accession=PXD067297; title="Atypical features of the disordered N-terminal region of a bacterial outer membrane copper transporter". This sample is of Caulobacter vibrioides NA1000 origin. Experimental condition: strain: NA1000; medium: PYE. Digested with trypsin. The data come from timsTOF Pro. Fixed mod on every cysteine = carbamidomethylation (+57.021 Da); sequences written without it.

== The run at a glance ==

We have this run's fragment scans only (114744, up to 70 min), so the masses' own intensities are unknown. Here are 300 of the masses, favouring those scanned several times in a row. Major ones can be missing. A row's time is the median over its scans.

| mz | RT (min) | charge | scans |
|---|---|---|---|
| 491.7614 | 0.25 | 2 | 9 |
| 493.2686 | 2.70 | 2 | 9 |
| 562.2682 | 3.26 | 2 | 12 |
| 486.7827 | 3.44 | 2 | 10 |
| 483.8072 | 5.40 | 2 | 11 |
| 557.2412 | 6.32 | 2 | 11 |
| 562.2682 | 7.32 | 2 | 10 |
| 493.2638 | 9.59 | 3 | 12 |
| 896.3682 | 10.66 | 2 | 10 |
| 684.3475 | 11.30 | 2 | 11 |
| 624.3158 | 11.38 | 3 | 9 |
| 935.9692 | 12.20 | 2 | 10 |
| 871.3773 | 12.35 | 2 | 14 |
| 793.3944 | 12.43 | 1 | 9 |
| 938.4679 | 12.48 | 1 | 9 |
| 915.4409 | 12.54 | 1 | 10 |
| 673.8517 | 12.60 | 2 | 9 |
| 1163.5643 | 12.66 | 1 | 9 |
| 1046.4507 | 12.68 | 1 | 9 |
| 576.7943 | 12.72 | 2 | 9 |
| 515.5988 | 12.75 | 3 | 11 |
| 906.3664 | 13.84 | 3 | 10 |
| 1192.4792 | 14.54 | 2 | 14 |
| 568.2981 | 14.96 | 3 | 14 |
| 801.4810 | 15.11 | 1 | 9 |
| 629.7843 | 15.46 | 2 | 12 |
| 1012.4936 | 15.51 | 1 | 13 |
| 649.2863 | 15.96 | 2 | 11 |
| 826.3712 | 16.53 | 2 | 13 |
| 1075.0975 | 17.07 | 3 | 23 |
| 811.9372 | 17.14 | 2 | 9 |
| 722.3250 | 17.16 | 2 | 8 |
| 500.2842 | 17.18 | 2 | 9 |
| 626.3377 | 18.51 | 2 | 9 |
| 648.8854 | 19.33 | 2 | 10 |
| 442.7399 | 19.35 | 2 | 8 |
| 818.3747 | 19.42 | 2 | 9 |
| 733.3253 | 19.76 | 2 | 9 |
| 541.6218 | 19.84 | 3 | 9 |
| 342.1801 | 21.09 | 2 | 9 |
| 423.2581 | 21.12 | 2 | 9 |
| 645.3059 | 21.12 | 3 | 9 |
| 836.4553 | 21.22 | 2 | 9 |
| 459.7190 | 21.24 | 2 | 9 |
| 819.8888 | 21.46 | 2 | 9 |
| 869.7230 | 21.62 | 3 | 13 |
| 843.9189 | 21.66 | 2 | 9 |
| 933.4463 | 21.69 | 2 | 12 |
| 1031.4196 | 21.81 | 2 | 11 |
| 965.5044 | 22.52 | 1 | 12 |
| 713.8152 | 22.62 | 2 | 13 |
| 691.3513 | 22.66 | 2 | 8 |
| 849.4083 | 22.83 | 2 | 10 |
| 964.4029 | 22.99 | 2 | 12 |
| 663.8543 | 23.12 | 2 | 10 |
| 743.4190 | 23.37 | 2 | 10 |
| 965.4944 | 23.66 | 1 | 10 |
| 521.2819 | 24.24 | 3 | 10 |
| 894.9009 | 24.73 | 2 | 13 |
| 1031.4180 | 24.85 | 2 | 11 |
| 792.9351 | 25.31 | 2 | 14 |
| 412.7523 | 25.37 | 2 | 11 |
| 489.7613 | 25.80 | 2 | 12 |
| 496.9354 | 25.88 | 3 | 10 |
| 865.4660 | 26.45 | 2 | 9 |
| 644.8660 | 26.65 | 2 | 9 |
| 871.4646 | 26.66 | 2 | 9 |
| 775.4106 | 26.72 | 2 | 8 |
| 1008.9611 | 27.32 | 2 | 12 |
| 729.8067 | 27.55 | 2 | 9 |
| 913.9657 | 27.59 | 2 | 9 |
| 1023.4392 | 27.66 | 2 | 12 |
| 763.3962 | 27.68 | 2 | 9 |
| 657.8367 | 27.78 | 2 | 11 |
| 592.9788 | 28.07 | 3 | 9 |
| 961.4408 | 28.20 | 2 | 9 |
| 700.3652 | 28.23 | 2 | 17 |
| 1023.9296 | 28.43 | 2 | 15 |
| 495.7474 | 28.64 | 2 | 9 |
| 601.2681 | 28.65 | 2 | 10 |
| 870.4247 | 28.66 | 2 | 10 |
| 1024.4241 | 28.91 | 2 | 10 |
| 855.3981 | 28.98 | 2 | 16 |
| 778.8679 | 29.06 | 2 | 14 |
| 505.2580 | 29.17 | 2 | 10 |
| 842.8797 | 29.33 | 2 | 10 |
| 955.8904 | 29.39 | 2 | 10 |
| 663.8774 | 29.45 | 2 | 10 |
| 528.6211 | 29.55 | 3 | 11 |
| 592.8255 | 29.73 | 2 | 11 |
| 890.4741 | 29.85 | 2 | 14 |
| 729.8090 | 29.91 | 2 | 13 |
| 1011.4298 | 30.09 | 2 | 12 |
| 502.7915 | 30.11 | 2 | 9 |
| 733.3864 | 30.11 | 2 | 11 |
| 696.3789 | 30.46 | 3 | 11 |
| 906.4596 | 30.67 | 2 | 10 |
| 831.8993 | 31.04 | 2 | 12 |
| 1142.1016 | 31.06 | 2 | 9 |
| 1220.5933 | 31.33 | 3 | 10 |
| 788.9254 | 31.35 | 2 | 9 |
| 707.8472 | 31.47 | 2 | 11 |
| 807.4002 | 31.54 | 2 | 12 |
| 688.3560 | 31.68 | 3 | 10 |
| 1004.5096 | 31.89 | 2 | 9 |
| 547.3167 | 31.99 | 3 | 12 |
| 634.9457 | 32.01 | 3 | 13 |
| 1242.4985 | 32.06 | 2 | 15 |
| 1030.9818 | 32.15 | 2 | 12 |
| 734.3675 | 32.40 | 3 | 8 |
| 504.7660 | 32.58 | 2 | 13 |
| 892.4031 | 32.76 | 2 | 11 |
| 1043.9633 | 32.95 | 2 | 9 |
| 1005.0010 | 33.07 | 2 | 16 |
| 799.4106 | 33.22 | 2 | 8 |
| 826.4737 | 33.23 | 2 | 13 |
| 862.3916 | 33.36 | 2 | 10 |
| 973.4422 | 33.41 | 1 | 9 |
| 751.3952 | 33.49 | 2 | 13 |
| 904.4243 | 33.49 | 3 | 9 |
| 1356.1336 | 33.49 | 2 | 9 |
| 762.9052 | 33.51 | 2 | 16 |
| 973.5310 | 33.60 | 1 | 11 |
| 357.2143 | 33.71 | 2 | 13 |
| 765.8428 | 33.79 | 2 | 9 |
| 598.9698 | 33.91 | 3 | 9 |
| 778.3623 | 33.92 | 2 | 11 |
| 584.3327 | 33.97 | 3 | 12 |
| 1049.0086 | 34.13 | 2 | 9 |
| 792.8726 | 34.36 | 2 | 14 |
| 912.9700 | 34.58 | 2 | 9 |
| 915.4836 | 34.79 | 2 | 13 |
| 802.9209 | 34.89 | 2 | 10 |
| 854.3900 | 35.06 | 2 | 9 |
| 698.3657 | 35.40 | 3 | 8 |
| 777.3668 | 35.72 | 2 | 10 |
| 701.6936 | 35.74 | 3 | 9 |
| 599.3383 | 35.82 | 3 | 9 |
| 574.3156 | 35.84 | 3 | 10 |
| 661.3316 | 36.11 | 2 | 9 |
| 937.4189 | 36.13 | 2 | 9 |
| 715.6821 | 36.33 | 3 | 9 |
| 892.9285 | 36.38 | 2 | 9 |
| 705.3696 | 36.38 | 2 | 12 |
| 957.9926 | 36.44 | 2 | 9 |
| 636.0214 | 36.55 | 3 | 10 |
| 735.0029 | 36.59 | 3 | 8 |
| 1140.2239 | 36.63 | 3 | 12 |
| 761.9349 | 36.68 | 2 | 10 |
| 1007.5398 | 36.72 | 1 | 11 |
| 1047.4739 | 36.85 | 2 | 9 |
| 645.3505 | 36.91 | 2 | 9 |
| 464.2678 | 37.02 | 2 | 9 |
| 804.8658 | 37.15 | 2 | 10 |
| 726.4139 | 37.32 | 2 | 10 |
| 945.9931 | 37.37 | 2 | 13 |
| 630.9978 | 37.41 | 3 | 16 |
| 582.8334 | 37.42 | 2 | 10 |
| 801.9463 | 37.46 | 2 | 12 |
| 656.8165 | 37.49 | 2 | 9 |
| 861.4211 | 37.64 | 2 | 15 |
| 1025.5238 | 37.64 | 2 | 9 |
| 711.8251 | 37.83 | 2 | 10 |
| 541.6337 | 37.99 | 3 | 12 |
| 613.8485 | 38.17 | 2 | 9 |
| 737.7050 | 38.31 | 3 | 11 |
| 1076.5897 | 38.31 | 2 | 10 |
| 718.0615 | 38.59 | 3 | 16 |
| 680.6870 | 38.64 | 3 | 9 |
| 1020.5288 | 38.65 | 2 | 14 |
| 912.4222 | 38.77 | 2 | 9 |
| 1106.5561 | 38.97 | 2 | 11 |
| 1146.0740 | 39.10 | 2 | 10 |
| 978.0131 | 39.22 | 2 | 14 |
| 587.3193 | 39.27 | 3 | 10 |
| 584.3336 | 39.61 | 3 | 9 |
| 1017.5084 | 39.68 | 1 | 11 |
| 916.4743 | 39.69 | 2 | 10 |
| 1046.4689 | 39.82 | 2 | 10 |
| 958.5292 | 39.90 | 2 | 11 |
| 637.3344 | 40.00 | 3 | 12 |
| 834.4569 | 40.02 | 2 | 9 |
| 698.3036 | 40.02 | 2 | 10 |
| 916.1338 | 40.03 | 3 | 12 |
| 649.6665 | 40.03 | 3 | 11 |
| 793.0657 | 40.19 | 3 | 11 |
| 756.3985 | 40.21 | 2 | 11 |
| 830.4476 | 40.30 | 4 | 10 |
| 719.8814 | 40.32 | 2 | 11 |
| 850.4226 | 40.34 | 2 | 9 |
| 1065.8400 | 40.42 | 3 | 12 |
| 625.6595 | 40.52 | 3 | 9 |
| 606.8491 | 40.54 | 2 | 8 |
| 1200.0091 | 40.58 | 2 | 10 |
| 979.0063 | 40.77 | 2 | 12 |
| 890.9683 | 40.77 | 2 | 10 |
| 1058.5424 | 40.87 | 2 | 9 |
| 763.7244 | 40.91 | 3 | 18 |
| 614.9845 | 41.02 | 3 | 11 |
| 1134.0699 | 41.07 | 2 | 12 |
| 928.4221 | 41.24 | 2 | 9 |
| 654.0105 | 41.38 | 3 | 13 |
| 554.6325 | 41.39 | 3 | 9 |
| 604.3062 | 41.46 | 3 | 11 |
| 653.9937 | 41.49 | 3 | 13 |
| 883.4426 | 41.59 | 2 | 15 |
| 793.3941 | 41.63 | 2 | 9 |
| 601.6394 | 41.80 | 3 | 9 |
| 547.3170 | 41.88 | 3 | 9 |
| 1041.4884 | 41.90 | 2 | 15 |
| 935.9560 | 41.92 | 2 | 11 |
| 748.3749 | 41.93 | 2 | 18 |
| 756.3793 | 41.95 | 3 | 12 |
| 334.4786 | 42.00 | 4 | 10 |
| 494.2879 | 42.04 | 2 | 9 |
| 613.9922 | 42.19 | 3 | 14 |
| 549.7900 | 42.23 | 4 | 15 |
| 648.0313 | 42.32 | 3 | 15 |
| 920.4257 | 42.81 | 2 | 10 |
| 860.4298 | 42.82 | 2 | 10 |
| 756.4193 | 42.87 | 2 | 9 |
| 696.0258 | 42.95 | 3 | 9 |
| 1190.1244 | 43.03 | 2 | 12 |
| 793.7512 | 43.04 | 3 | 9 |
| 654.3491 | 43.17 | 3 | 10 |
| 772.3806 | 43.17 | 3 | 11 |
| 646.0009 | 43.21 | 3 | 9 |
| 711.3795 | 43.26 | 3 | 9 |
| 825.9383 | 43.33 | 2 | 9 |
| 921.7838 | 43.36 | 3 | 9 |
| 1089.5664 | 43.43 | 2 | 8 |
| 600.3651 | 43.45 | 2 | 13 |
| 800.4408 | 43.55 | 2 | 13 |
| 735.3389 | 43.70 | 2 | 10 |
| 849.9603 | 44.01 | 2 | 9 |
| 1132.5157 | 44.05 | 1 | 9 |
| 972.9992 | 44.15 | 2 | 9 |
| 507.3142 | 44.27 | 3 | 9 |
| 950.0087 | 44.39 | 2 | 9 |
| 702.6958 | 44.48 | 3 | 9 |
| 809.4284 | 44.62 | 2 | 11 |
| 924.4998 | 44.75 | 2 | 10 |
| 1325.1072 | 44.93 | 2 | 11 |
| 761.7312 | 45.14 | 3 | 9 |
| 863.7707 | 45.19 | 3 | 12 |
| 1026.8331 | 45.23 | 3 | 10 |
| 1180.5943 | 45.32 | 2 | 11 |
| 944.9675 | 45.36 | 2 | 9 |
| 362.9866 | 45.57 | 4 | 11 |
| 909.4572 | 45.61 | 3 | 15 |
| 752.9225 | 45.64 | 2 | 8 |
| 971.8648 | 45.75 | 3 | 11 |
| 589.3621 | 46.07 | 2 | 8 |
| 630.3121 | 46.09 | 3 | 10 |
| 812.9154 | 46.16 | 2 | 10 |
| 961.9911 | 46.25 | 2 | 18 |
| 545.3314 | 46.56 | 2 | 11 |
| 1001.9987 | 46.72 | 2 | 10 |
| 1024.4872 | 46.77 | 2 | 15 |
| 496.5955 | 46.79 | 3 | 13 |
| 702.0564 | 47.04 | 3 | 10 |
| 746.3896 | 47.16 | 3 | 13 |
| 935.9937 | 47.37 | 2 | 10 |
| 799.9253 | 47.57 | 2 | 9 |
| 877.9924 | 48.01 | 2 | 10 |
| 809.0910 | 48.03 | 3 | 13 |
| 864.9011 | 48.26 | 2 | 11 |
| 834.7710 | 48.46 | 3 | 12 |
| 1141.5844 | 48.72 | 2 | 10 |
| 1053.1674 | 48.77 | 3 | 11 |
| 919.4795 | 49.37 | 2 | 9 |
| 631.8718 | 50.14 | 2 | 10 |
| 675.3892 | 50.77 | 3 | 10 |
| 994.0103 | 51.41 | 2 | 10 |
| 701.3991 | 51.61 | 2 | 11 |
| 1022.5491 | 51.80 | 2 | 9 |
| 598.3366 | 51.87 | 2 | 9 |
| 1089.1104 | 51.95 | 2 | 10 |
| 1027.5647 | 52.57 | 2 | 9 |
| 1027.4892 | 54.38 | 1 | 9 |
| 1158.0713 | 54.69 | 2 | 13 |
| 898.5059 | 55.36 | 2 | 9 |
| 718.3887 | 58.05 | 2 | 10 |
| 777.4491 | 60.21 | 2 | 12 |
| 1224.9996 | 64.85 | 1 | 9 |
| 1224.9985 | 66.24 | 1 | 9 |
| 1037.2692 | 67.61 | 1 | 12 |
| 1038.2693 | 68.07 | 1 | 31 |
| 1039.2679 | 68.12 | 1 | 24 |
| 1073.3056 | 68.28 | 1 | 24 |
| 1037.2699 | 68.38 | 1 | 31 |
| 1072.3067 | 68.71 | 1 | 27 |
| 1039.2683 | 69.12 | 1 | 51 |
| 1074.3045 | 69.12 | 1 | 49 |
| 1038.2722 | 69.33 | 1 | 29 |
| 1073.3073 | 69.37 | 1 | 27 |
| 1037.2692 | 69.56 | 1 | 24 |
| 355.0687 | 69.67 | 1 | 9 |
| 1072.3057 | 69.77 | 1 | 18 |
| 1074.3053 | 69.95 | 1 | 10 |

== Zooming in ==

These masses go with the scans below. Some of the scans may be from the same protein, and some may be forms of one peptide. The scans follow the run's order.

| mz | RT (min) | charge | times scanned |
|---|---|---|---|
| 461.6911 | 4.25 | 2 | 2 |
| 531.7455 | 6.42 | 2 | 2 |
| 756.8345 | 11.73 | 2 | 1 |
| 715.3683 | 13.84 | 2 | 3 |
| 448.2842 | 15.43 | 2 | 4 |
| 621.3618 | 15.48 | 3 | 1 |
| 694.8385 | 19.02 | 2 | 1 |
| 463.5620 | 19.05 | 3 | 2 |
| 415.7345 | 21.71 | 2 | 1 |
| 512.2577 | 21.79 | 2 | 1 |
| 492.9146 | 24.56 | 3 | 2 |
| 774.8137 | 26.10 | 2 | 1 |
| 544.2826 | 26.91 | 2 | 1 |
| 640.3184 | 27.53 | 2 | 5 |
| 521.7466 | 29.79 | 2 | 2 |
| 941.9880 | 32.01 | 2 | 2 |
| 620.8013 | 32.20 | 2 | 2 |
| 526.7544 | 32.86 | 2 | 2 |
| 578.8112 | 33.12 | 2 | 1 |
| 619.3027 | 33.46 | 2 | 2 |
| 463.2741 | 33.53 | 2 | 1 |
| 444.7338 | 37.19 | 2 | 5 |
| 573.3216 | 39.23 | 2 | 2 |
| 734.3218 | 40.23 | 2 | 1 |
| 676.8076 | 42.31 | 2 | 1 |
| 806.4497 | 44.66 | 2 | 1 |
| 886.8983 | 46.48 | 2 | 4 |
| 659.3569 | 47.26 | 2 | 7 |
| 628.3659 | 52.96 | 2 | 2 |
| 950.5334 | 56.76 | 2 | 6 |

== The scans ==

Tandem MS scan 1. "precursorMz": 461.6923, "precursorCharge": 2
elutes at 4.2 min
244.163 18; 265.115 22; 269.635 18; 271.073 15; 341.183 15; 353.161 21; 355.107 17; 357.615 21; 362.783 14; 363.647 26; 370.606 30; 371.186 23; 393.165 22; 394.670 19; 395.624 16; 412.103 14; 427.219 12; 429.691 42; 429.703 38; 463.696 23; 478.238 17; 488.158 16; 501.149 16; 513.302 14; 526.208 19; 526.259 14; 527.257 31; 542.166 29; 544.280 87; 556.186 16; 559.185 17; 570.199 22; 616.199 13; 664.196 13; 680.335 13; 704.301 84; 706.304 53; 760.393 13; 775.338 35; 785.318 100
Fragment matches: {"y2": 244.163, "y5": 544.280, "y6": 704.301, "y7": 775.338, "y3-17": 341.183, "y5-18": 526.259, "precursor-64(2+)": 429.691}
Peptide: M(ox)ACGENPK 99%
Source protein: Imidazolonepropionase related amidohydrolase (CCNA_02050, A0A0H3C824)

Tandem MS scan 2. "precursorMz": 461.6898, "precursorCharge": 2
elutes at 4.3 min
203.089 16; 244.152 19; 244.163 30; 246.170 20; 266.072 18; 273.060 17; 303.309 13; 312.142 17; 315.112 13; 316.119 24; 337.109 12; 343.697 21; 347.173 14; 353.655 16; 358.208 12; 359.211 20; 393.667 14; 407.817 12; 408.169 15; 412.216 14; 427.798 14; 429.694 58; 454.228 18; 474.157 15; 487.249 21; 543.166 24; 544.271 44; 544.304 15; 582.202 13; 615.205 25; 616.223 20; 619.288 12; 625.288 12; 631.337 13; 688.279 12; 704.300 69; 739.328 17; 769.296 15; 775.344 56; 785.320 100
Same precursor as scan 1 and at about the same time. The peaks in common include that scan's y2, y5, y6 and y7.
Fragment matches: {"y2": 244.163, "y3": 358.208, "y4": 487.249, "y5": 544.271, "y6": 704.300, "y7": 775.344, "b3-64": 315.112, "precursor-64(2+)": 429.694}
Peptide: M(ox)ACGENPK 99%
Source protein: Imidazolonepropionase related amidohydrolase (CCNA_02050, A0A0H3C824)

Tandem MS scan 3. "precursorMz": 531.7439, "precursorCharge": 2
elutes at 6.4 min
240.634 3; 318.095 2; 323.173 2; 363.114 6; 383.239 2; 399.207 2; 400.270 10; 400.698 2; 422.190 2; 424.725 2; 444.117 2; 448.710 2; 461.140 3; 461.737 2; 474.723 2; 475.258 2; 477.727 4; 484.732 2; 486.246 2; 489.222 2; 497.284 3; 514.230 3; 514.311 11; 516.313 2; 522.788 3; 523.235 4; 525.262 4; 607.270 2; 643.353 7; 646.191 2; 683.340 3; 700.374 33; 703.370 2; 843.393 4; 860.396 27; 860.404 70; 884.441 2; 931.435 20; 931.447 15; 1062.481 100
Fragment matches: {"y3": 400.270, "y4": 514.311, "y5": 643.353, "y6": 700.374, "y7": 860.404, "y8": 931.447, "b3": 363.114, "y3-17": 383.239, "y4-17": 497.284, "y6-17": 683.340, "y7-17(2+)": 422.190, "b6-17": 646.191, "precursor-17(2+)": 523.235, "precursor": 1062.481}
Peptide: MACGENPKR 99%
Source protein: Imidazolonepropionase related amidohydrolase (CCNA_02050, A0A0H3C824)

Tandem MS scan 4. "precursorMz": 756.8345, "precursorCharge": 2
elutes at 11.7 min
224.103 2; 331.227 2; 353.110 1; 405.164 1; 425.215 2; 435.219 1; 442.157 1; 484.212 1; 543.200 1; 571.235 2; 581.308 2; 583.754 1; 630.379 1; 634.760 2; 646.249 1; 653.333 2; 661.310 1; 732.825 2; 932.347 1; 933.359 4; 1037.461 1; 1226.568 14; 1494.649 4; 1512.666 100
Fragment matches: {"y4": 581.308, "y11": 1226.568, "b10": 932.347, "y9-17": 1037.461, "b5-17": 442.157, "precursor": 1512.666}
Peptide: NGDTAADATDSYRR 60%
Source protein: Beta-glucosidase (CCNA_02220, A0A0H3C9V1), if the peptide is right

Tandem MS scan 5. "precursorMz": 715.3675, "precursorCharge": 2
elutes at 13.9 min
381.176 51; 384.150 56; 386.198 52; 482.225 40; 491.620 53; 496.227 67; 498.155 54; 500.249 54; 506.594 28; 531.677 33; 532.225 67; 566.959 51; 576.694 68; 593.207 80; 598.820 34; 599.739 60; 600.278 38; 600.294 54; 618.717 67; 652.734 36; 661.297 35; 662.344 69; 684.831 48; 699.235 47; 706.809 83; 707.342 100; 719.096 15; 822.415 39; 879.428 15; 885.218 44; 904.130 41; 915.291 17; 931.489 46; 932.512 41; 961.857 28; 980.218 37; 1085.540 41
Fragment matches: no assignments
Peptide: none found

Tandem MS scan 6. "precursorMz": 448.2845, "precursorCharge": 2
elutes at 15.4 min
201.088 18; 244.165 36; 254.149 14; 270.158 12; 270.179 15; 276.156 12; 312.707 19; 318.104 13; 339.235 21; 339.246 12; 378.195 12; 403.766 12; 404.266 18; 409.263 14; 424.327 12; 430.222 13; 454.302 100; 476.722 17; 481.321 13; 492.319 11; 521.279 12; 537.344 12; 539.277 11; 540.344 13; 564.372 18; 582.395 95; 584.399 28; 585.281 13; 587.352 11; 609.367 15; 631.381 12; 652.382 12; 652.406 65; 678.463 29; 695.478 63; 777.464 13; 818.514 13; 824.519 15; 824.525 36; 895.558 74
Fragment matches: {"y2": 244.165, "y4": 454.302, "y5": 582.395, "y6": 695.478, "y7": 824.525, "b2": 201.088, "b5(2+)": 270.158, "b6": 652.406, "y6-17": 678.463, "y7-18(2+)": 403.766, "precursor": 895.558}
Peptide: AEIKPLPK 99%
Source protein: Imidazolonepropionase related amidohydrolase (CCNA_02050, A0A0H3C824)

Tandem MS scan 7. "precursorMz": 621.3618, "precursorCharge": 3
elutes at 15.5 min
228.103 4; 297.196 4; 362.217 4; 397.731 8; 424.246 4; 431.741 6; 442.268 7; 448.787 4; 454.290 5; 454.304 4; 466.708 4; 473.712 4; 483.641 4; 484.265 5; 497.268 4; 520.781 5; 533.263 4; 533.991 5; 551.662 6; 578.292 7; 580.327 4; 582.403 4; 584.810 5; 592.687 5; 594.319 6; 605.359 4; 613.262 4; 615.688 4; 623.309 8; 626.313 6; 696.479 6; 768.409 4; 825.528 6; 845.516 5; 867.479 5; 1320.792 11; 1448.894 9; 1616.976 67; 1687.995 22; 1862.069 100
Fragment matches: {"y4": 454.304, "y5": 582.403, "y12": 1320.792, "y13": 1448.894, "y15": 1616.976, "b10(2+)": 484.265, "precursor-17(3+)": 615.688, "precursor": 1862.069, "KAEI internal": 442.268, "PAEKAE internal": 626.313}
Peptide: SSAPAKPAEKAEIKPLPK 90%
Source protein: Imidazolonepropionase related amidohydrolase (CCNA_02050, A0A0H3C824)

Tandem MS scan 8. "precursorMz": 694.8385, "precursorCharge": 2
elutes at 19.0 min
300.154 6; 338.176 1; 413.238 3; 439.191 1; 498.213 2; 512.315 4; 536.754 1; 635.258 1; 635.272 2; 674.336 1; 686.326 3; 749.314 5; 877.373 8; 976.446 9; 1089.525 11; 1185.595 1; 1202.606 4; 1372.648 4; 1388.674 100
Fragment matches: {"y2": 338.176, "y3": 498.213, "y4": 635.272, "y5": 749.314, "y6": 877.373, "y6(2+)": 439.191, "y7": 976.446, "y8": 1089.525, "y9": 1202.606, "b3": 300.154, "b4": 413.238, "b5": 512.315, "y8-17(2+)": 536.754, "y9-17": 1185.595, "precursor-17(2+)": 686.326, "precursor": 1388.674}
Peptide: GEILVQNHCYR 99%
Source protein: Imidazolonepropionase related amidohydrolase (CCNA_02050, A0A0H3C824)

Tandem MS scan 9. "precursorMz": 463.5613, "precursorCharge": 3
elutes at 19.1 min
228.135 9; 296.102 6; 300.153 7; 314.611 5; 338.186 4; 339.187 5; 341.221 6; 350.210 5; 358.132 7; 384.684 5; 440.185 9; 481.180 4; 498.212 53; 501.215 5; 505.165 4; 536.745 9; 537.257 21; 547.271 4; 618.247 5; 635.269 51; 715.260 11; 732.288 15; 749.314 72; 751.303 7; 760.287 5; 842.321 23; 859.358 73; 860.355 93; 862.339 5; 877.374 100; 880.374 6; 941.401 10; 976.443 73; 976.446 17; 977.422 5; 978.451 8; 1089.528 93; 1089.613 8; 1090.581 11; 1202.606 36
The same neutral mass as scan 8, in a different charge state and at about the same time. The peaks in common include that scan's y2, y3, y4, y5, y6, y7, y8 and y9.
Fragment matches: {"y2": 338.186, "y3": 498.212, "y4": 635.269, "y5": 749.314, "y6": 877.374, "y7": 976.443, "y8": 1089.528, "y9": 1202.606, "b3": 300.153, "y3-17": 481.180, "y4-17": 618.247, "y5-17": 732.288, "y6-17": 860.355, "y8-17(2+)": 536.745, "VQ internal": 228.135}
Peptide: GEILVQNHCYR 99%
Source protein: Imidazolonepropionase related amidohydrolase (CCNA_02050, A0A0H3C824)

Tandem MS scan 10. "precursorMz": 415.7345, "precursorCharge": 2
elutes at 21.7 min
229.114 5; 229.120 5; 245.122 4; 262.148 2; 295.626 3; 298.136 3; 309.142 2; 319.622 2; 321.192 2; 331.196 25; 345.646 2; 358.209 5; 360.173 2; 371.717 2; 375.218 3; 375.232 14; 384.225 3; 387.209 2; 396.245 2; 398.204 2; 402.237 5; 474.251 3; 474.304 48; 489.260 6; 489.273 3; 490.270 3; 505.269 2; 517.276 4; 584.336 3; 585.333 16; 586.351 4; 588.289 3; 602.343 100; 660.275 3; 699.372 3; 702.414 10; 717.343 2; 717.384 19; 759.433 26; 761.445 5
Fragment matches: {"y3": 331.196, "y4": 402.237, "y5": 489.273, "y6": 602.343, "y7": 717.384, "b2": 229.120, "y4-18": 384.225, "y6-18": 584.336, "y6-17": 585.333, "y7-18": 699.372}
Peptide: LDLSAPSK 95%
Source protein: Beta-glucosidase (CCNA_02220, A0A0H3C9V1)

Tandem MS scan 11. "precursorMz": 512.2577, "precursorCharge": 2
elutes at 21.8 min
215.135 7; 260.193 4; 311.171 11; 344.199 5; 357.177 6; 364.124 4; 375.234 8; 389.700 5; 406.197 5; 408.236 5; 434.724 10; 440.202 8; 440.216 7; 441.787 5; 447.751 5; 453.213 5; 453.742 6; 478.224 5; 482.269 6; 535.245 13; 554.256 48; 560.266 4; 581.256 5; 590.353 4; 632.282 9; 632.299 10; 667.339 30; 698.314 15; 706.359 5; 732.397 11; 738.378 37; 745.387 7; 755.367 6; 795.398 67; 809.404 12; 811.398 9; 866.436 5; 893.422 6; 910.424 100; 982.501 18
Fragment matches: {"y3": 453.213, "y4": 554.256, "y5": 667.339, "y6": 738.378, "y7": 795.398, "y8": 910.424, "b4": 357.177}
Peptide: IDGALTYDR 99%
Source protein: Imidazolonepropionase related amidohydrolase (CCNA_02050, A0A0H3C824)

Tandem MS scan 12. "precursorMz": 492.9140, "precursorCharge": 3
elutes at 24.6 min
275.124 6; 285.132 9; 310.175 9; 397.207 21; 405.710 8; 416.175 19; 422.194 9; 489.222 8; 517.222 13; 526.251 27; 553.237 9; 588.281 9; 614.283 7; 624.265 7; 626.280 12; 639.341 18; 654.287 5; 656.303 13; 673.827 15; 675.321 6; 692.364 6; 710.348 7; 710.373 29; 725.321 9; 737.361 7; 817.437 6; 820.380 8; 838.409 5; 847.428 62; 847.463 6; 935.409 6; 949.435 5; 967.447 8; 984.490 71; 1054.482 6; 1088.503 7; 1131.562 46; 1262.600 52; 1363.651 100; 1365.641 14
Fragment matches: {"y2": 310.175, "y3": 397.207, "y4": 526.251, "y5": 639.341, "y6": 710.373, "y7": 847.428, "y8": 984.490, "y9": 1131.562, "y10": 1262.600, "y11": 1363.651, "b7": 838.409, "y6-18": 692.364, "HH internal": 275.124, "MFH internal": 416.175, "FHH internal": 422.194, "TMFH internal": 517.222, "MFHH internal": 553.237}
Peptide: ITMFHHAIESYK 99%
Source protein: Imidazolonepropionase related amidohydrolase (CCNA_02050, A0A0H3C824)

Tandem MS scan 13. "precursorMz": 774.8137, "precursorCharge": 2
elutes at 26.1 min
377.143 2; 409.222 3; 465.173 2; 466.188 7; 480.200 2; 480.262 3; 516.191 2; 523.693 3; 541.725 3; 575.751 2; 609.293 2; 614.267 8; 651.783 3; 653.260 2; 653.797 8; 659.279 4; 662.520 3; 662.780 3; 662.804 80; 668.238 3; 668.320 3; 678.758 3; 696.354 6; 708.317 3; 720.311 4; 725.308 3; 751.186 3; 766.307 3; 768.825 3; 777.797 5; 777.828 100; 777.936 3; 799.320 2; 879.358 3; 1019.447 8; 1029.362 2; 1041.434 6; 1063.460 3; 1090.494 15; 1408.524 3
Fragment matches: {"y3": 409.222, "y4": 480.262, "y5": 609.293, "y9": 1041.434, "y11(2+)": 651.783, "precursor-17(2+)": 766.307}
Peptide: MDFNDSTEEAAYR 90%
Source protein: Acyl-CoA dehydrogenase (CCNA_02563, A0A0H3C9E8)

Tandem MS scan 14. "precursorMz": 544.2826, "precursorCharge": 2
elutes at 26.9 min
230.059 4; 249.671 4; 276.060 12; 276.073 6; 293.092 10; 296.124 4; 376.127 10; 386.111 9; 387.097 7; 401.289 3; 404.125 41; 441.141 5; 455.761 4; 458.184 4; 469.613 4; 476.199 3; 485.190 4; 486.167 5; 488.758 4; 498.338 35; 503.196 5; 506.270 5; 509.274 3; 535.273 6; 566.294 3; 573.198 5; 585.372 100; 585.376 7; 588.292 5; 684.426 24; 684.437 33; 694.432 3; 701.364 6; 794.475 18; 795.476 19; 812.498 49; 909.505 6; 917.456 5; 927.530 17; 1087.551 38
Fragment matches: {"y3": 401.289, "y4": 498.338, "y4(2+)": 249.671, "y5": 585.372, "y6": 684.437, "y7": 812.498, "y8": 927.530, "b2": 276.060, "b3": 404.125, "b4": 503.196, "y7-18": 794.475, "y7-17": 795.476, "y8-18": 909.505, "y8-17(2+)": 455.761, "b3-18": 386.111, "b3-17": 387.097, "b4-18": 485.190, "b4-17": 486.167, "b5-17": 573.198, "a3": 376.127, "precursor-18(2+)": 535.273, "precursor": 1087.551}
Peptide: CDQVSPLIR 99%
Source protein: Hydroxyacylglutathione hydrolase (CCNA_00971, A0A0H3C530)

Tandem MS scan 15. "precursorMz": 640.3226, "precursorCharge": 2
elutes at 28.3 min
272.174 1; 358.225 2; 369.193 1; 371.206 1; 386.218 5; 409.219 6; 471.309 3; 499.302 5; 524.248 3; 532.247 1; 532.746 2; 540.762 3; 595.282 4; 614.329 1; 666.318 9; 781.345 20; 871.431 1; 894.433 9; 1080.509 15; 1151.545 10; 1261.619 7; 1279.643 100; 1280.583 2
Fragment matches: {"y3": 409.219, "y4": 524.248, "y5": 595.282, "y6": 666.318, "y7": 781.345, "y8": 894.433, "y9": 1080.509, "y9(2+)": 540.762, "y10": 1151.545, "b3": 386.218, "b4": 499.302, "b5": 614.329, "b8": 871.431, "y9-17(2+)": 532.247, "b3-17": 369.193, "a3": 358.225, "a4": 471.309, "precursor": 1279.643, "AWI internal": 371.206}
Peptide: KAWIDAADYAR 99%
Source protein: Imidazolonepropionase related amidohydrolase (CCNA_02050, A0A0H3C824)

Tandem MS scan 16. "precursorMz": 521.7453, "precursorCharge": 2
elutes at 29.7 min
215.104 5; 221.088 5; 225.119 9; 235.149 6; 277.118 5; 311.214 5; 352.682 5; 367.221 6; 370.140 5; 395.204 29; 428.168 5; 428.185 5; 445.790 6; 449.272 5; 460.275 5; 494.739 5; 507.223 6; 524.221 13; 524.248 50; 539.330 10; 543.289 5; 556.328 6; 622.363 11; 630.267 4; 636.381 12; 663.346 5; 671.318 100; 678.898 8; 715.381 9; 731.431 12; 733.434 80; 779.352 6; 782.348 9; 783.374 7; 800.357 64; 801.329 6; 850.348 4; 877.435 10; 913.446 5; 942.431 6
Fragment matches: {"y3": 395.204, "y4": 524.248, "y5": 671.318, "y6": 800.357, "y7": 913.446, "y4-17": 507.223, "y6-18": 782.348, "EF internal": 277.118}
Peptide: ELEFEYGR 99%
Source protein: Hydroxyacylglutathione hydrolase (CCNA_00971, A0A0H3C530)

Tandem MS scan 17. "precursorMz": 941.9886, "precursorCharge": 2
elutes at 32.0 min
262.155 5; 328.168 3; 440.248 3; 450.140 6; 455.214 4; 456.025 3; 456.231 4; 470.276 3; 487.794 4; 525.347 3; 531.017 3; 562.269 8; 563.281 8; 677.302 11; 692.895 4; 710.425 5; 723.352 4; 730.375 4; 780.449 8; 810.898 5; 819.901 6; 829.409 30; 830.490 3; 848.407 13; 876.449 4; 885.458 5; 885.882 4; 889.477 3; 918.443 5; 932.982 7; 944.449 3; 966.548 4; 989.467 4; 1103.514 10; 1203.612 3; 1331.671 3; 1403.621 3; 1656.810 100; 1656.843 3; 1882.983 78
Fragment matches: {"y2": 262.155, "y4": 562.269, "y5": 677.302, "y8": 918.443, "y9": 989.467, "y10": 1103.514, "y17": 1656.810, "y18(2+)": 885.458, "b9": 780.449, "y7-18": 829.409, "y17-18(2+)": 819.901, "y18-18(2+)": 876.449, "precursor-18(2+)": 932.982, "precursor": 1882.983}
Peptide: ILPTGAGAVNAAGLDHYSR 90%
Source protein: Beta-glucosidase (CCNA_02220, A0A0H3C9V1)

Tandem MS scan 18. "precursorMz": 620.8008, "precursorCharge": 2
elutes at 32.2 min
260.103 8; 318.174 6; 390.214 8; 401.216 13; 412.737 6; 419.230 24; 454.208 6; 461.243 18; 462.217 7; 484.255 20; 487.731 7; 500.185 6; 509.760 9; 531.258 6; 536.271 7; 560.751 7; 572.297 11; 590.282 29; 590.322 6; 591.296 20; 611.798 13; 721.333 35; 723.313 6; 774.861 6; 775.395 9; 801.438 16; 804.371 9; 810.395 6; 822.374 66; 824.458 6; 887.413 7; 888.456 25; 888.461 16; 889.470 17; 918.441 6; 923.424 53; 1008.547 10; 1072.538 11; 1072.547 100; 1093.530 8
Fragment matches: {"y4": 390.214, "y5": 461.243, "y6": 590.282, "y7": 721.333, "y8": 822.374, "y9": 923.424, "y9(2+)": 462.217, "y11": 1093.530, "b4": 419.230, "y8-18": 804.371, "y10-18(2+)": 509.760, "b4-18": 401.216, "precursor-18(2+)": 611.798}
Peptide: FGITTMEAASGR 70%; FGLTTMEAASGR 30%
Source protein: Beta-glucosidase (CCNA_02220, A0A0H3C9V1)

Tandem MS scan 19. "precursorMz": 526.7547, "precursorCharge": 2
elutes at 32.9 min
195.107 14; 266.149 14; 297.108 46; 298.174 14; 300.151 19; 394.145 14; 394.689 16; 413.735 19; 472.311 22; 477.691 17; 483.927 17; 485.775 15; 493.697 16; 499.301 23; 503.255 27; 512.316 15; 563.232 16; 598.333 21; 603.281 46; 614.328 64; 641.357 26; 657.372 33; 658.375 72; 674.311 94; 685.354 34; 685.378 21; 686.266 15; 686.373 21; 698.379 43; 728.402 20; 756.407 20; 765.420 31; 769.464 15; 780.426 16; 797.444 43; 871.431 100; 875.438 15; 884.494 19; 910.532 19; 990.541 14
Compared with scan 15, this peptide measures about 227.14 Da lighter. The peaks in common include scan 15's b4, b5 and b8. Moved by the same mass: scan 15's y4 to 297.108 (y2 here).
Fragment matches: {"y2": 297.108, "b4": 499.301, "b5": 614.328, "b7": 756.407, "b8": 871.431}
Peptide: KAWIDAADY 99%
Source protein: Imidazolonepropionase related amidohydrolase (CCNA_02050, A0A0H3C824)

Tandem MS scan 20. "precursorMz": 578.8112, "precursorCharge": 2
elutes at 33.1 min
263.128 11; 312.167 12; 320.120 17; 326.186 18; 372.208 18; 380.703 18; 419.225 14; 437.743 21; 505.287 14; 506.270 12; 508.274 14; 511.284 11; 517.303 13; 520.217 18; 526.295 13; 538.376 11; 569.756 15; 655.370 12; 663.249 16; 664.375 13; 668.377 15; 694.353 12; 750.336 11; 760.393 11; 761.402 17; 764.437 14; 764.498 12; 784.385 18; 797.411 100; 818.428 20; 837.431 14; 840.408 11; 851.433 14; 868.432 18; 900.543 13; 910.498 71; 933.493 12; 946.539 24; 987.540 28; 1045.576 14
Fragment matches: {"b6": 668.377, "b7": 797.411, "b8": 910.498, "b9(2+)": 505.287, "b3-17": 312.167}
Peptide: TRAEPLEIVE 90%
Source protein: Segregation and condensation protein A (scpA, A0A0H3C8X5)

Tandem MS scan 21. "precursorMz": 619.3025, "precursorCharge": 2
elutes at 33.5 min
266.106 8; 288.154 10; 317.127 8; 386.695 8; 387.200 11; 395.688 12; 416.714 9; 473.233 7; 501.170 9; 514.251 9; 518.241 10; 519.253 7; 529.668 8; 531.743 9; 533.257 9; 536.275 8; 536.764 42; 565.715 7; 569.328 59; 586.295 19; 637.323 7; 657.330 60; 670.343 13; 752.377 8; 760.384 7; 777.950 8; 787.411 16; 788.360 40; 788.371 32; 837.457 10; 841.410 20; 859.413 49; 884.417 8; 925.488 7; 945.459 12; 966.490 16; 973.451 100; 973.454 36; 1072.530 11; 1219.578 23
Fragment matches: {"b6": 586.295, "b7": 657.330, "b8": 788.371, "b9": 859.413, "b10": 973.451, "b11": 1072.530, "b11(2+)": 536.764, "b9-18": 841.410, "a10": 945.459, "MAN internal": 317.127}
Peptide: GRSPSTAMANVF 99%
Source protein: Imidazolonepropionase related amidohydrolase (CCNA_02050, A0A0H3C824)

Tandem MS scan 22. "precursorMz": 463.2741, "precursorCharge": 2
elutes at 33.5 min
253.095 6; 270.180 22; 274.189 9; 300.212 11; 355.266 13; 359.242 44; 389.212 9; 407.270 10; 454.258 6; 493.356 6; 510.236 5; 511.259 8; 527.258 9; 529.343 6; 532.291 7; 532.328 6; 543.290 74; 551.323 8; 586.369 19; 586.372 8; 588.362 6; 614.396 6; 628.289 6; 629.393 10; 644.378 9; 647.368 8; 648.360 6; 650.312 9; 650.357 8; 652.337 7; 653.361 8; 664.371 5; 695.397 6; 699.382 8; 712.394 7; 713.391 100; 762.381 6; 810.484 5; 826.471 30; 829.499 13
Fragment matches: {"y2": 274.189, "y3": 389.212, "y5": 543.290, "y7": 713.391, "y8": 826.471, "b3": 270.180}
Peptide: VLGLPGDVR 99%
Source protein: Acyl-CoA dehydrogenase (CCNA_02563, A0A0H3C9E8)

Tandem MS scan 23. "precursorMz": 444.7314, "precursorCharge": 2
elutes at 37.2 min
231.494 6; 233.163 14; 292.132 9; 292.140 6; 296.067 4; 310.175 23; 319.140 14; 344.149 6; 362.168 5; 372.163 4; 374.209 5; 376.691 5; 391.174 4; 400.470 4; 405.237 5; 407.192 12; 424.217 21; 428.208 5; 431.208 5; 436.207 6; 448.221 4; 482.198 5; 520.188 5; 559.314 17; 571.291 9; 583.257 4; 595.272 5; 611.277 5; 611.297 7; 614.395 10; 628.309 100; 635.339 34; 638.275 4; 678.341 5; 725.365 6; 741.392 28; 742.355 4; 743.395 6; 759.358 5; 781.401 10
Fragment matches: {"y6": 741.392, "b5": 628.309, "b6": 742.355, "b5-17": 611.277, "a2": 233.163, "E(-h2o)QQN internal": 482.198}
Peptide: FLE(-h2o)QQNK 80%
Source protein: Keratin, type II cytoskeletal 5 (KRT5, P13647, Homo sapiens) (or a close relative), a common contaminant, if the peptide is right

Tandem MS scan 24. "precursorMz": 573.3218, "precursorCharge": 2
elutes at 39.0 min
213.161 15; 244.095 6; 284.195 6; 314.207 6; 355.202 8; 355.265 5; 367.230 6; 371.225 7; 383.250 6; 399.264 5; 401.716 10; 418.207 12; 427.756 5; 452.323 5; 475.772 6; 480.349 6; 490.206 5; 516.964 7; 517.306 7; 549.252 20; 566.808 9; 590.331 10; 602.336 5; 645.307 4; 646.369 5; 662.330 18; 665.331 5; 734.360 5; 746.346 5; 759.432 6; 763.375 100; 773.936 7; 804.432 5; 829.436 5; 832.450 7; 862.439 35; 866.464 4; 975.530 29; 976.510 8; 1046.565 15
Fragment matches: {"y3": 418.207, "y4": 549.252, "y5": 662.330, "y6": 763.375, "y7": 862.439, "y8": 975.530, "y9": 1046.565, "b3": 284.195, "y5-17": 645.307, "y6-17": 746.346, "LV internal": 213.161, "LVT internal": 314.207}
Peptide: VALVTLMNER 99%
Source protein: Acyl-CoA dehydrogenase (CCNA_02563, A0A0H3C9E8)

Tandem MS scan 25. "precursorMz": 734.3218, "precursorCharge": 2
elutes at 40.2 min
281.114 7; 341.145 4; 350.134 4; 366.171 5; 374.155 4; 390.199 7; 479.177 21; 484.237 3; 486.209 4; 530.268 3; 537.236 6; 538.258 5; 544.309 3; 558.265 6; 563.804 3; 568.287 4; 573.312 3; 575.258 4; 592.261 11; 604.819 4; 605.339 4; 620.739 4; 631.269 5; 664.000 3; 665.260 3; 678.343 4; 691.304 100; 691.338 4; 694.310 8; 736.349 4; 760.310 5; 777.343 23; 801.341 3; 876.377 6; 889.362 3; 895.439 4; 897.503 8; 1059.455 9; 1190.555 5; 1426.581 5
Fragment matches: {"y2": 281.114, "y5": 537.236, "y7": 691.304, "y9": 876.377, "b3": 350.134, "b4": 479.177, "b5": 592.261, "b7": 777.343, "b6-18": 631.269, "b7-17": 760.310, "FEL internal": 390.199, "PGQGAF internal": 558.265}
Peptide: SDFELGQPGQGAFN(deam) 98%
Source protein: Imidazolonepropionase related amidohydrolase (CCNA_02050, A0A0H3C824)

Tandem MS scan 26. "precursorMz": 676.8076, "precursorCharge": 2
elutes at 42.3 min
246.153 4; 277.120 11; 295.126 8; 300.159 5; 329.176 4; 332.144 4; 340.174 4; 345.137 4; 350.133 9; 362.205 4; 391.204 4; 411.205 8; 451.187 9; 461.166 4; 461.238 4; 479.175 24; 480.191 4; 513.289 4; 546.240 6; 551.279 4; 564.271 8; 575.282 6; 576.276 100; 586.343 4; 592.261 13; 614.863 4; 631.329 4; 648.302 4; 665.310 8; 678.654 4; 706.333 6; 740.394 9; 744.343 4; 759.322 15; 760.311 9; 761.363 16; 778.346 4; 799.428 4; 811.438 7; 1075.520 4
Compared with scan 25, the neutral mass is about 115.03 Da lighter. The peaks in common include that scan's b3, b4 and b5. Shifted by that mass: that scan's y7 to 576.276 (y6 here), y9 to 761.363 (y8 here).
Fragment matches: {"y6": 576.276, "y8": 761.363, "b3": 350.133, "b4": 479.175, "b5": 592.261, "b4-18": 461.166, "b7-18": 759.322, "b7-17": 760.311, "FE internal": 277.120}
Peptide: SDFELGQPGQGAF 85%
Source protein: Imidazolonepropionase related amidohydrolase (CCNA_02050, A0A0H3C824)

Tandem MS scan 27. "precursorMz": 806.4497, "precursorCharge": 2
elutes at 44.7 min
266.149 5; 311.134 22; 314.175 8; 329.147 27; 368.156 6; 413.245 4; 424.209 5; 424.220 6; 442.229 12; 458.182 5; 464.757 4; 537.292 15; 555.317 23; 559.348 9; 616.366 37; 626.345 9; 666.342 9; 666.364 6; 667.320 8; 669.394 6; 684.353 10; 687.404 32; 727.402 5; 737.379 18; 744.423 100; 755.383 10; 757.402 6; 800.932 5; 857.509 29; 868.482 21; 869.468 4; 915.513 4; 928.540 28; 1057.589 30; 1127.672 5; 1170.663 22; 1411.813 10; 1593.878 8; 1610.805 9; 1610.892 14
Fragment matches: {"y5": 559.348, "y6": 616.366, "y7": 687.404, "y8": 744.423, "y9": 857.509, "y10": 928.540, "y11": 1057.589, "y12": 1170.663, "y14": 1411.813, "b3": 329.147, "b4": 442.229, "b5": 555.317, "b6": 684.353, "b7": 755.383, "b8": 868.482, "y7-18": 669.394, "y8-17": 727.402, "b3-18": 311.134, "b4-18": 424.220, "b6-18": 666.342, "b6-17": 667.320, "b7-18": 737.379}
Peptide: EAQILEALGAGPTTIK 99%
Source protein: Hydroxyacylglutathione hydrolase (CCNA_00971, A0A0H3C530)

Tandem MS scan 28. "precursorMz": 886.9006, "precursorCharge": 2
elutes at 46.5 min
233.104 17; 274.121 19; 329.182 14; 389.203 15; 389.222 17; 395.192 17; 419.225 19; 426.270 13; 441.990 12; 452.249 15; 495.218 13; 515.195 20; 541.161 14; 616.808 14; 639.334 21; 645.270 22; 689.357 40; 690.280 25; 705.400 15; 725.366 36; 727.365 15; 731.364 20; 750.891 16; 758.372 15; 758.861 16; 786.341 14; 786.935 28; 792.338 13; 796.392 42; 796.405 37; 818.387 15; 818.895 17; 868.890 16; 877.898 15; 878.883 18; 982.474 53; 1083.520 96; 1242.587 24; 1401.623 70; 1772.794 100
Fragment matches: {"y4": 452.249, "y6": 725.366, "y7": 796.405, "y8": 982.474, "y9": 1083.520, "y12": 1401.623, "b6": 690.280, "precursor-18(2+)": 877.898, "precursor": 1772.794}
Peptide: EEICSATWASWTGFK 90%
Source protein: Imidazolonepropionase related amidohydrolase (CCNA_02050, A0A0H3C824)

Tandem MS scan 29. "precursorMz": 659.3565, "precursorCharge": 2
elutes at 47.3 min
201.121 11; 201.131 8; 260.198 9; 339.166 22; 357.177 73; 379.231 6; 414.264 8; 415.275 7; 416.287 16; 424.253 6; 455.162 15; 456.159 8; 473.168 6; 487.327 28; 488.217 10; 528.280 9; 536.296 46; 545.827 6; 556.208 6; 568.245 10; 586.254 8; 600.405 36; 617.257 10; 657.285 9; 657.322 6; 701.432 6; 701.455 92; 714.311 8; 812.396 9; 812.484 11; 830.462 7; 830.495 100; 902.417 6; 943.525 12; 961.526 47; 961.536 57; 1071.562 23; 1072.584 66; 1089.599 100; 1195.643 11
Fragment matches: {"y2": 260.198, "y4": 416.287, "y5": 487.327, "y6": 600.405, "y7": 701.455, "y8": 830.495, "y9": 961.536, "y10": 1089.599, "b3": 357.177, "b4": 488.217, "b5": 617.257, "b8": 902.417, "y8-18": 812.484, "y9-18": 943.525, "y10-17": 1072.584, "y10-18(2+)": 536.296, "b3-18": 339.166, "a2": 201.121}
Peptide: DLQMETLAGVLK 99%
Source protein: Imidazolonepropionase related amidohydrolase (CCNA_02050, A0A0H3C824)

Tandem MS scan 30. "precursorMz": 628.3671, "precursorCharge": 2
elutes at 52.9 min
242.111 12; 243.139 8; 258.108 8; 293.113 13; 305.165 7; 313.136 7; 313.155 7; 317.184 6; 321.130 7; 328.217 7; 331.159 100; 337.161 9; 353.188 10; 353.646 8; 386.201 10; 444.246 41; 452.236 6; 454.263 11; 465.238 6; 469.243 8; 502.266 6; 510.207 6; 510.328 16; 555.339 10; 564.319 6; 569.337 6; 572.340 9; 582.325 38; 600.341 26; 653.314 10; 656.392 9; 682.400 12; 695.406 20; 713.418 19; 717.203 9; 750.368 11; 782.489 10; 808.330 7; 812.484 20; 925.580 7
Fragment matches: {"y4": 331.159, "y5": 444.246, "y7": 656.392, "b5": 386.201, "b7": 600.341, "b8": 713.418, "b9": 812.484, "b10": 925.580, "y4-18": 313.155, "b6-18": 469.243, "b7-18": 582.325, "b8-18": 695.406, "a7": 572.340, "PGS internal": 242.111}
Peptide: AGGVTTLLVLPGSA 90%
Source protein: Imidazolonepropionase related amidohydrolase (CCNA_02050, A0A0H3C824)

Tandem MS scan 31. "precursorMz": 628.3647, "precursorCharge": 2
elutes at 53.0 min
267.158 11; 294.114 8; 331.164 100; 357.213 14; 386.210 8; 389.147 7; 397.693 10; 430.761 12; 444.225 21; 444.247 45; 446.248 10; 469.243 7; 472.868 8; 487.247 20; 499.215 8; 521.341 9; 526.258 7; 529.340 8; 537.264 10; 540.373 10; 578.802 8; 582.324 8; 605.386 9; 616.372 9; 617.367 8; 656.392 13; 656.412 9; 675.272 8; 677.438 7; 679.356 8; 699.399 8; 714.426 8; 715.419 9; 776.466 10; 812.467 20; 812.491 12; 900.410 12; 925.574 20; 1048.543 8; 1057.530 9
The same precursor as scan 30 and at about the same time. Recurring here: that scan's b5, b9, b10, y4, y5 and y7.
Fragment matches: {"y4": 331.164, "y5": 444.247, "y7": 656.392, "b5": 386.210, "b6": 487.247, "b9": 812.491, "b10": 925.574, "b6-18": 469.243, "b7-18": 582.324}
Peptide: AGGVTTLLVLPGSA 90%
Source protein: Imidazolonepropionase related amidohydrolase (CCNA_02050, A0A0H3C824)

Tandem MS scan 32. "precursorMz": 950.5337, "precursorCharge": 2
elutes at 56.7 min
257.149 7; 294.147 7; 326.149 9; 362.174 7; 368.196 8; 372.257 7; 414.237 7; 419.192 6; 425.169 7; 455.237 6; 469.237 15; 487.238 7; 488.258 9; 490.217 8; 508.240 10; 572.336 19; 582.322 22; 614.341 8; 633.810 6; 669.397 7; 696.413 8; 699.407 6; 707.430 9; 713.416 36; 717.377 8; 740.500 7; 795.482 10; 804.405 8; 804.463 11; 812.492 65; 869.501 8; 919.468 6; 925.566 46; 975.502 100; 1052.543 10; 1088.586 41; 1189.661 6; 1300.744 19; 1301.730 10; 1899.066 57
Against scan 30, the neutral mass is about 644.33 Da heavier. Shared peaks include that scan's b8, b9 and b10. Moved by the same mass: scan 30's y4 to 975.502 (y10 here), y5 to 1088.586 (y11 here), y7 to 1300.744 (y13 here).
Fragment matches: {"y10": 975.502, "y10(2+)": 488.258, "y11": 1088.586, "y13": 1300.744, "b8": 713.416, "b9": 812.492, "b10": 925.566, "y7-17": 717.377, "y8-17": 804.405, "b5-18": 368.196, "b6-18": 469.237, "b7-18": 582.322}
Peptide: AGGVTTLLVLPGSANLFGGR 60%
Source protein: Imidazolonepropionase related amidohydrolase (CCNA_02050, A0A0H3C824), if the peptide is right

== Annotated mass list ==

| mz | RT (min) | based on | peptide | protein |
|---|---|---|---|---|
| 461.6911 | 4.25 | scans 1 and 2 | M(ox)ACGENPK | Imidazolonepropionase related amidohydrolase (A0A0H3C824) |
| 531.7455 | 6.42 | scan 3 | MACGENPKR | Imidazolonepropionase related amidohydrolase (A0A0H3C824) |
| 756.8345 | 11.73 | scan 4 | NGDTAADATDSYRR (uncertain) | Beta-glucosidase (A0A0H3C9V1), if the peptide is right |
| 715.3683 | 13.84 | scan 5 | no label | - |
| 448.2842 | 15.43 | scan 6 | AEIKPLPK | Imidazolonepropionase related amidohydrolase (A0A0H3C824) |
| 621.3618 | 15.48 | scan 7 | SSAPAKPAEKAEIKPLPK | Imidazolonepropionase related amidohydrolase (A0A0H3C824) |
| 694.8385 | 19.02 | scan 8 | GEILVQNHCYR | Imidazolonepropionase related amidohydrolase (A0A0H3C824) |
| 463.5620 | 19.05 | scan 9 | GEILVQNHCYR | Imidazolonepropionase related amidohydrolase (A0A0H3C824) |
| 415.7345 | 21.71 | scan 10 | LDLSAPSK | Beta-glucosidase (A0A0H3C9V1) |
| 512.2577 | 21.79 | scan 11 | IDGALTYDR | Imidazolonepropionase related amidohydrolase (A0A0H3C824) |
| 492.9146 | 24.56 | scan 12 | ITMFHHAIESYK | Imidazolonepropionase related amidohydrolase (A0A0H3C824) |
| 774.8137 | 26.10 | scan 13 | MDFNDSTEEAAYR | Acyl-CoA dehydrogenase (A0A0H3C9E8) |
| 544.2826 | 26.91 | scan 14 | CDQVSPLIR | Hydroxyacylglutathione hydrolase (A0A0H3C530) |
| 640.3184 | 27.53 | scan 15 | KAWIDAADYAR | Imidazolonepropionase related amidohydrolase (A0A0H3C824) |
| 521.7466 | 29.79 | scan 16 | ELEFEYGR | Hydroxyacylglutathione hydrolase (A0A0H3C530) |
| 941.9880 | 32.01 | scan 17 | ILPTGAGAVNAAGLDHYSR | Beta-glucosidase (A0A0H3C9V1) |
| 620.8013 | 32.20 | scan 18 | FGITTMEAASGR (I or L uncertain) | Beta-glucosidase (A0A0H3C9V1) |
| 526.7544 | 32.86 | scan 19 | KAWIDAADY | Imidazolonepropionase related amidohydrolase (A0A0H3C824) |
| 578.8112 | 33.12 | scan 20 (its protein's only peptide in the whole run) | TRAEPLEIVE | scpA (rests on one peptide) |
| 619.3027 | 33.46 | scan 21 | GRSPSTAMANVF | Imidazolonepropionase related amidohydrolase (A0A0H3C824) |
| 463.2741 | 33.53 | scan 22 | VLGLPGDVR | Acyl-CoA dehydrogenase (A0A0H3C9E8) |
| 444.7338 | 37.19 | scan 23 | FLE(-h2o)QQNK (uncertain) | KRT5 of Homo sapiens (or a close relative), a contaminant, if the peptide is right |
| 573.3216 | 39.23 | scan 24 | VALVTLMNER | Acyl-CoA dehydrogenase (A0A0H3C9E8) |
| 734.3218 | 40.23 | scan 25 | SDFELGQPGQGAFN(deam) | Imidazolonepropionase related amidohydrolase (A0A0H3C824) |
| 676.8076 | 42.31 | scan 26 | SDFELGQPGQGAF | Imidazolonepropionase related amidohydrolase (A0A0H3C824) |
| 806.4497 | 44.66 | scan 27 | EAQILEALGAGPTTIK | Hydroxyacylglutathione hydrolase (A0A0H3C530) |
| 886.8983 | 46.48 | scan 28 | EEICSATWASWTGFK | Imidazolonepropionase related amidohydrolase (A0A0H3C824) |
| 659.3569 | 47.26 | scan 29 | DLQMETLAGVLK | Imidazolonepropionase related amidohydrolase (A0A0H3C824) |
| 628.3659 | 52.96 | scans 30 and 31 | AGGVTTLLVLPGSA | Imidazolonepropionase related amidohydrolase (A0A0H3C824) |
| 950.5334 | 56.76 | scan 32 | AGGVTTLLVLPGSANLFGGR (uncertain) | Imidazolonepropionase related amidohydrolase (A0A0H3C824), if the peptide is right |

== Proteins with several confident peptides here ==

- Scans 1, 2, 3, 6, 7, 8, 9, 11, 12, 15, 19, 21, 25, 26, 28, 29, 30 and 31: 15 peptides of Imidazolonepropionase related amidohydrolase (CCNA_02050, A0A0H3C824). These scans cover residues 32-49, 176-189, 221-229, 235-246, 250-260, 281-303, 321-332, 340-354, 459-467 and 476-489 of its 489 residues. Scan 32 may belong here too.
- Scans 10, 17 and 18: 3 peptides of Beta-glucosidase (CCNA_02220, A0A0H3C9V1). These scans cover residues 120-138, 335-342 and 448-459 of its 482 residues. Scan 4 may belong here too.
- Scans 13, 22 and 24: 3 peptides of Acyl-CoA dehydrogenase (CCNA_02563, A0A0H3C9E8). These scans cover residues 1-13, 239-248 and 385-393 of its 407 residues.
- Scans 14, 16 and 27: 3 peptides of Hydroxyacylglutathione hydrolase (CCNA_00971, A0A0H3C530). These scans cover residues 7-23 and 232-247 of its 297 residues.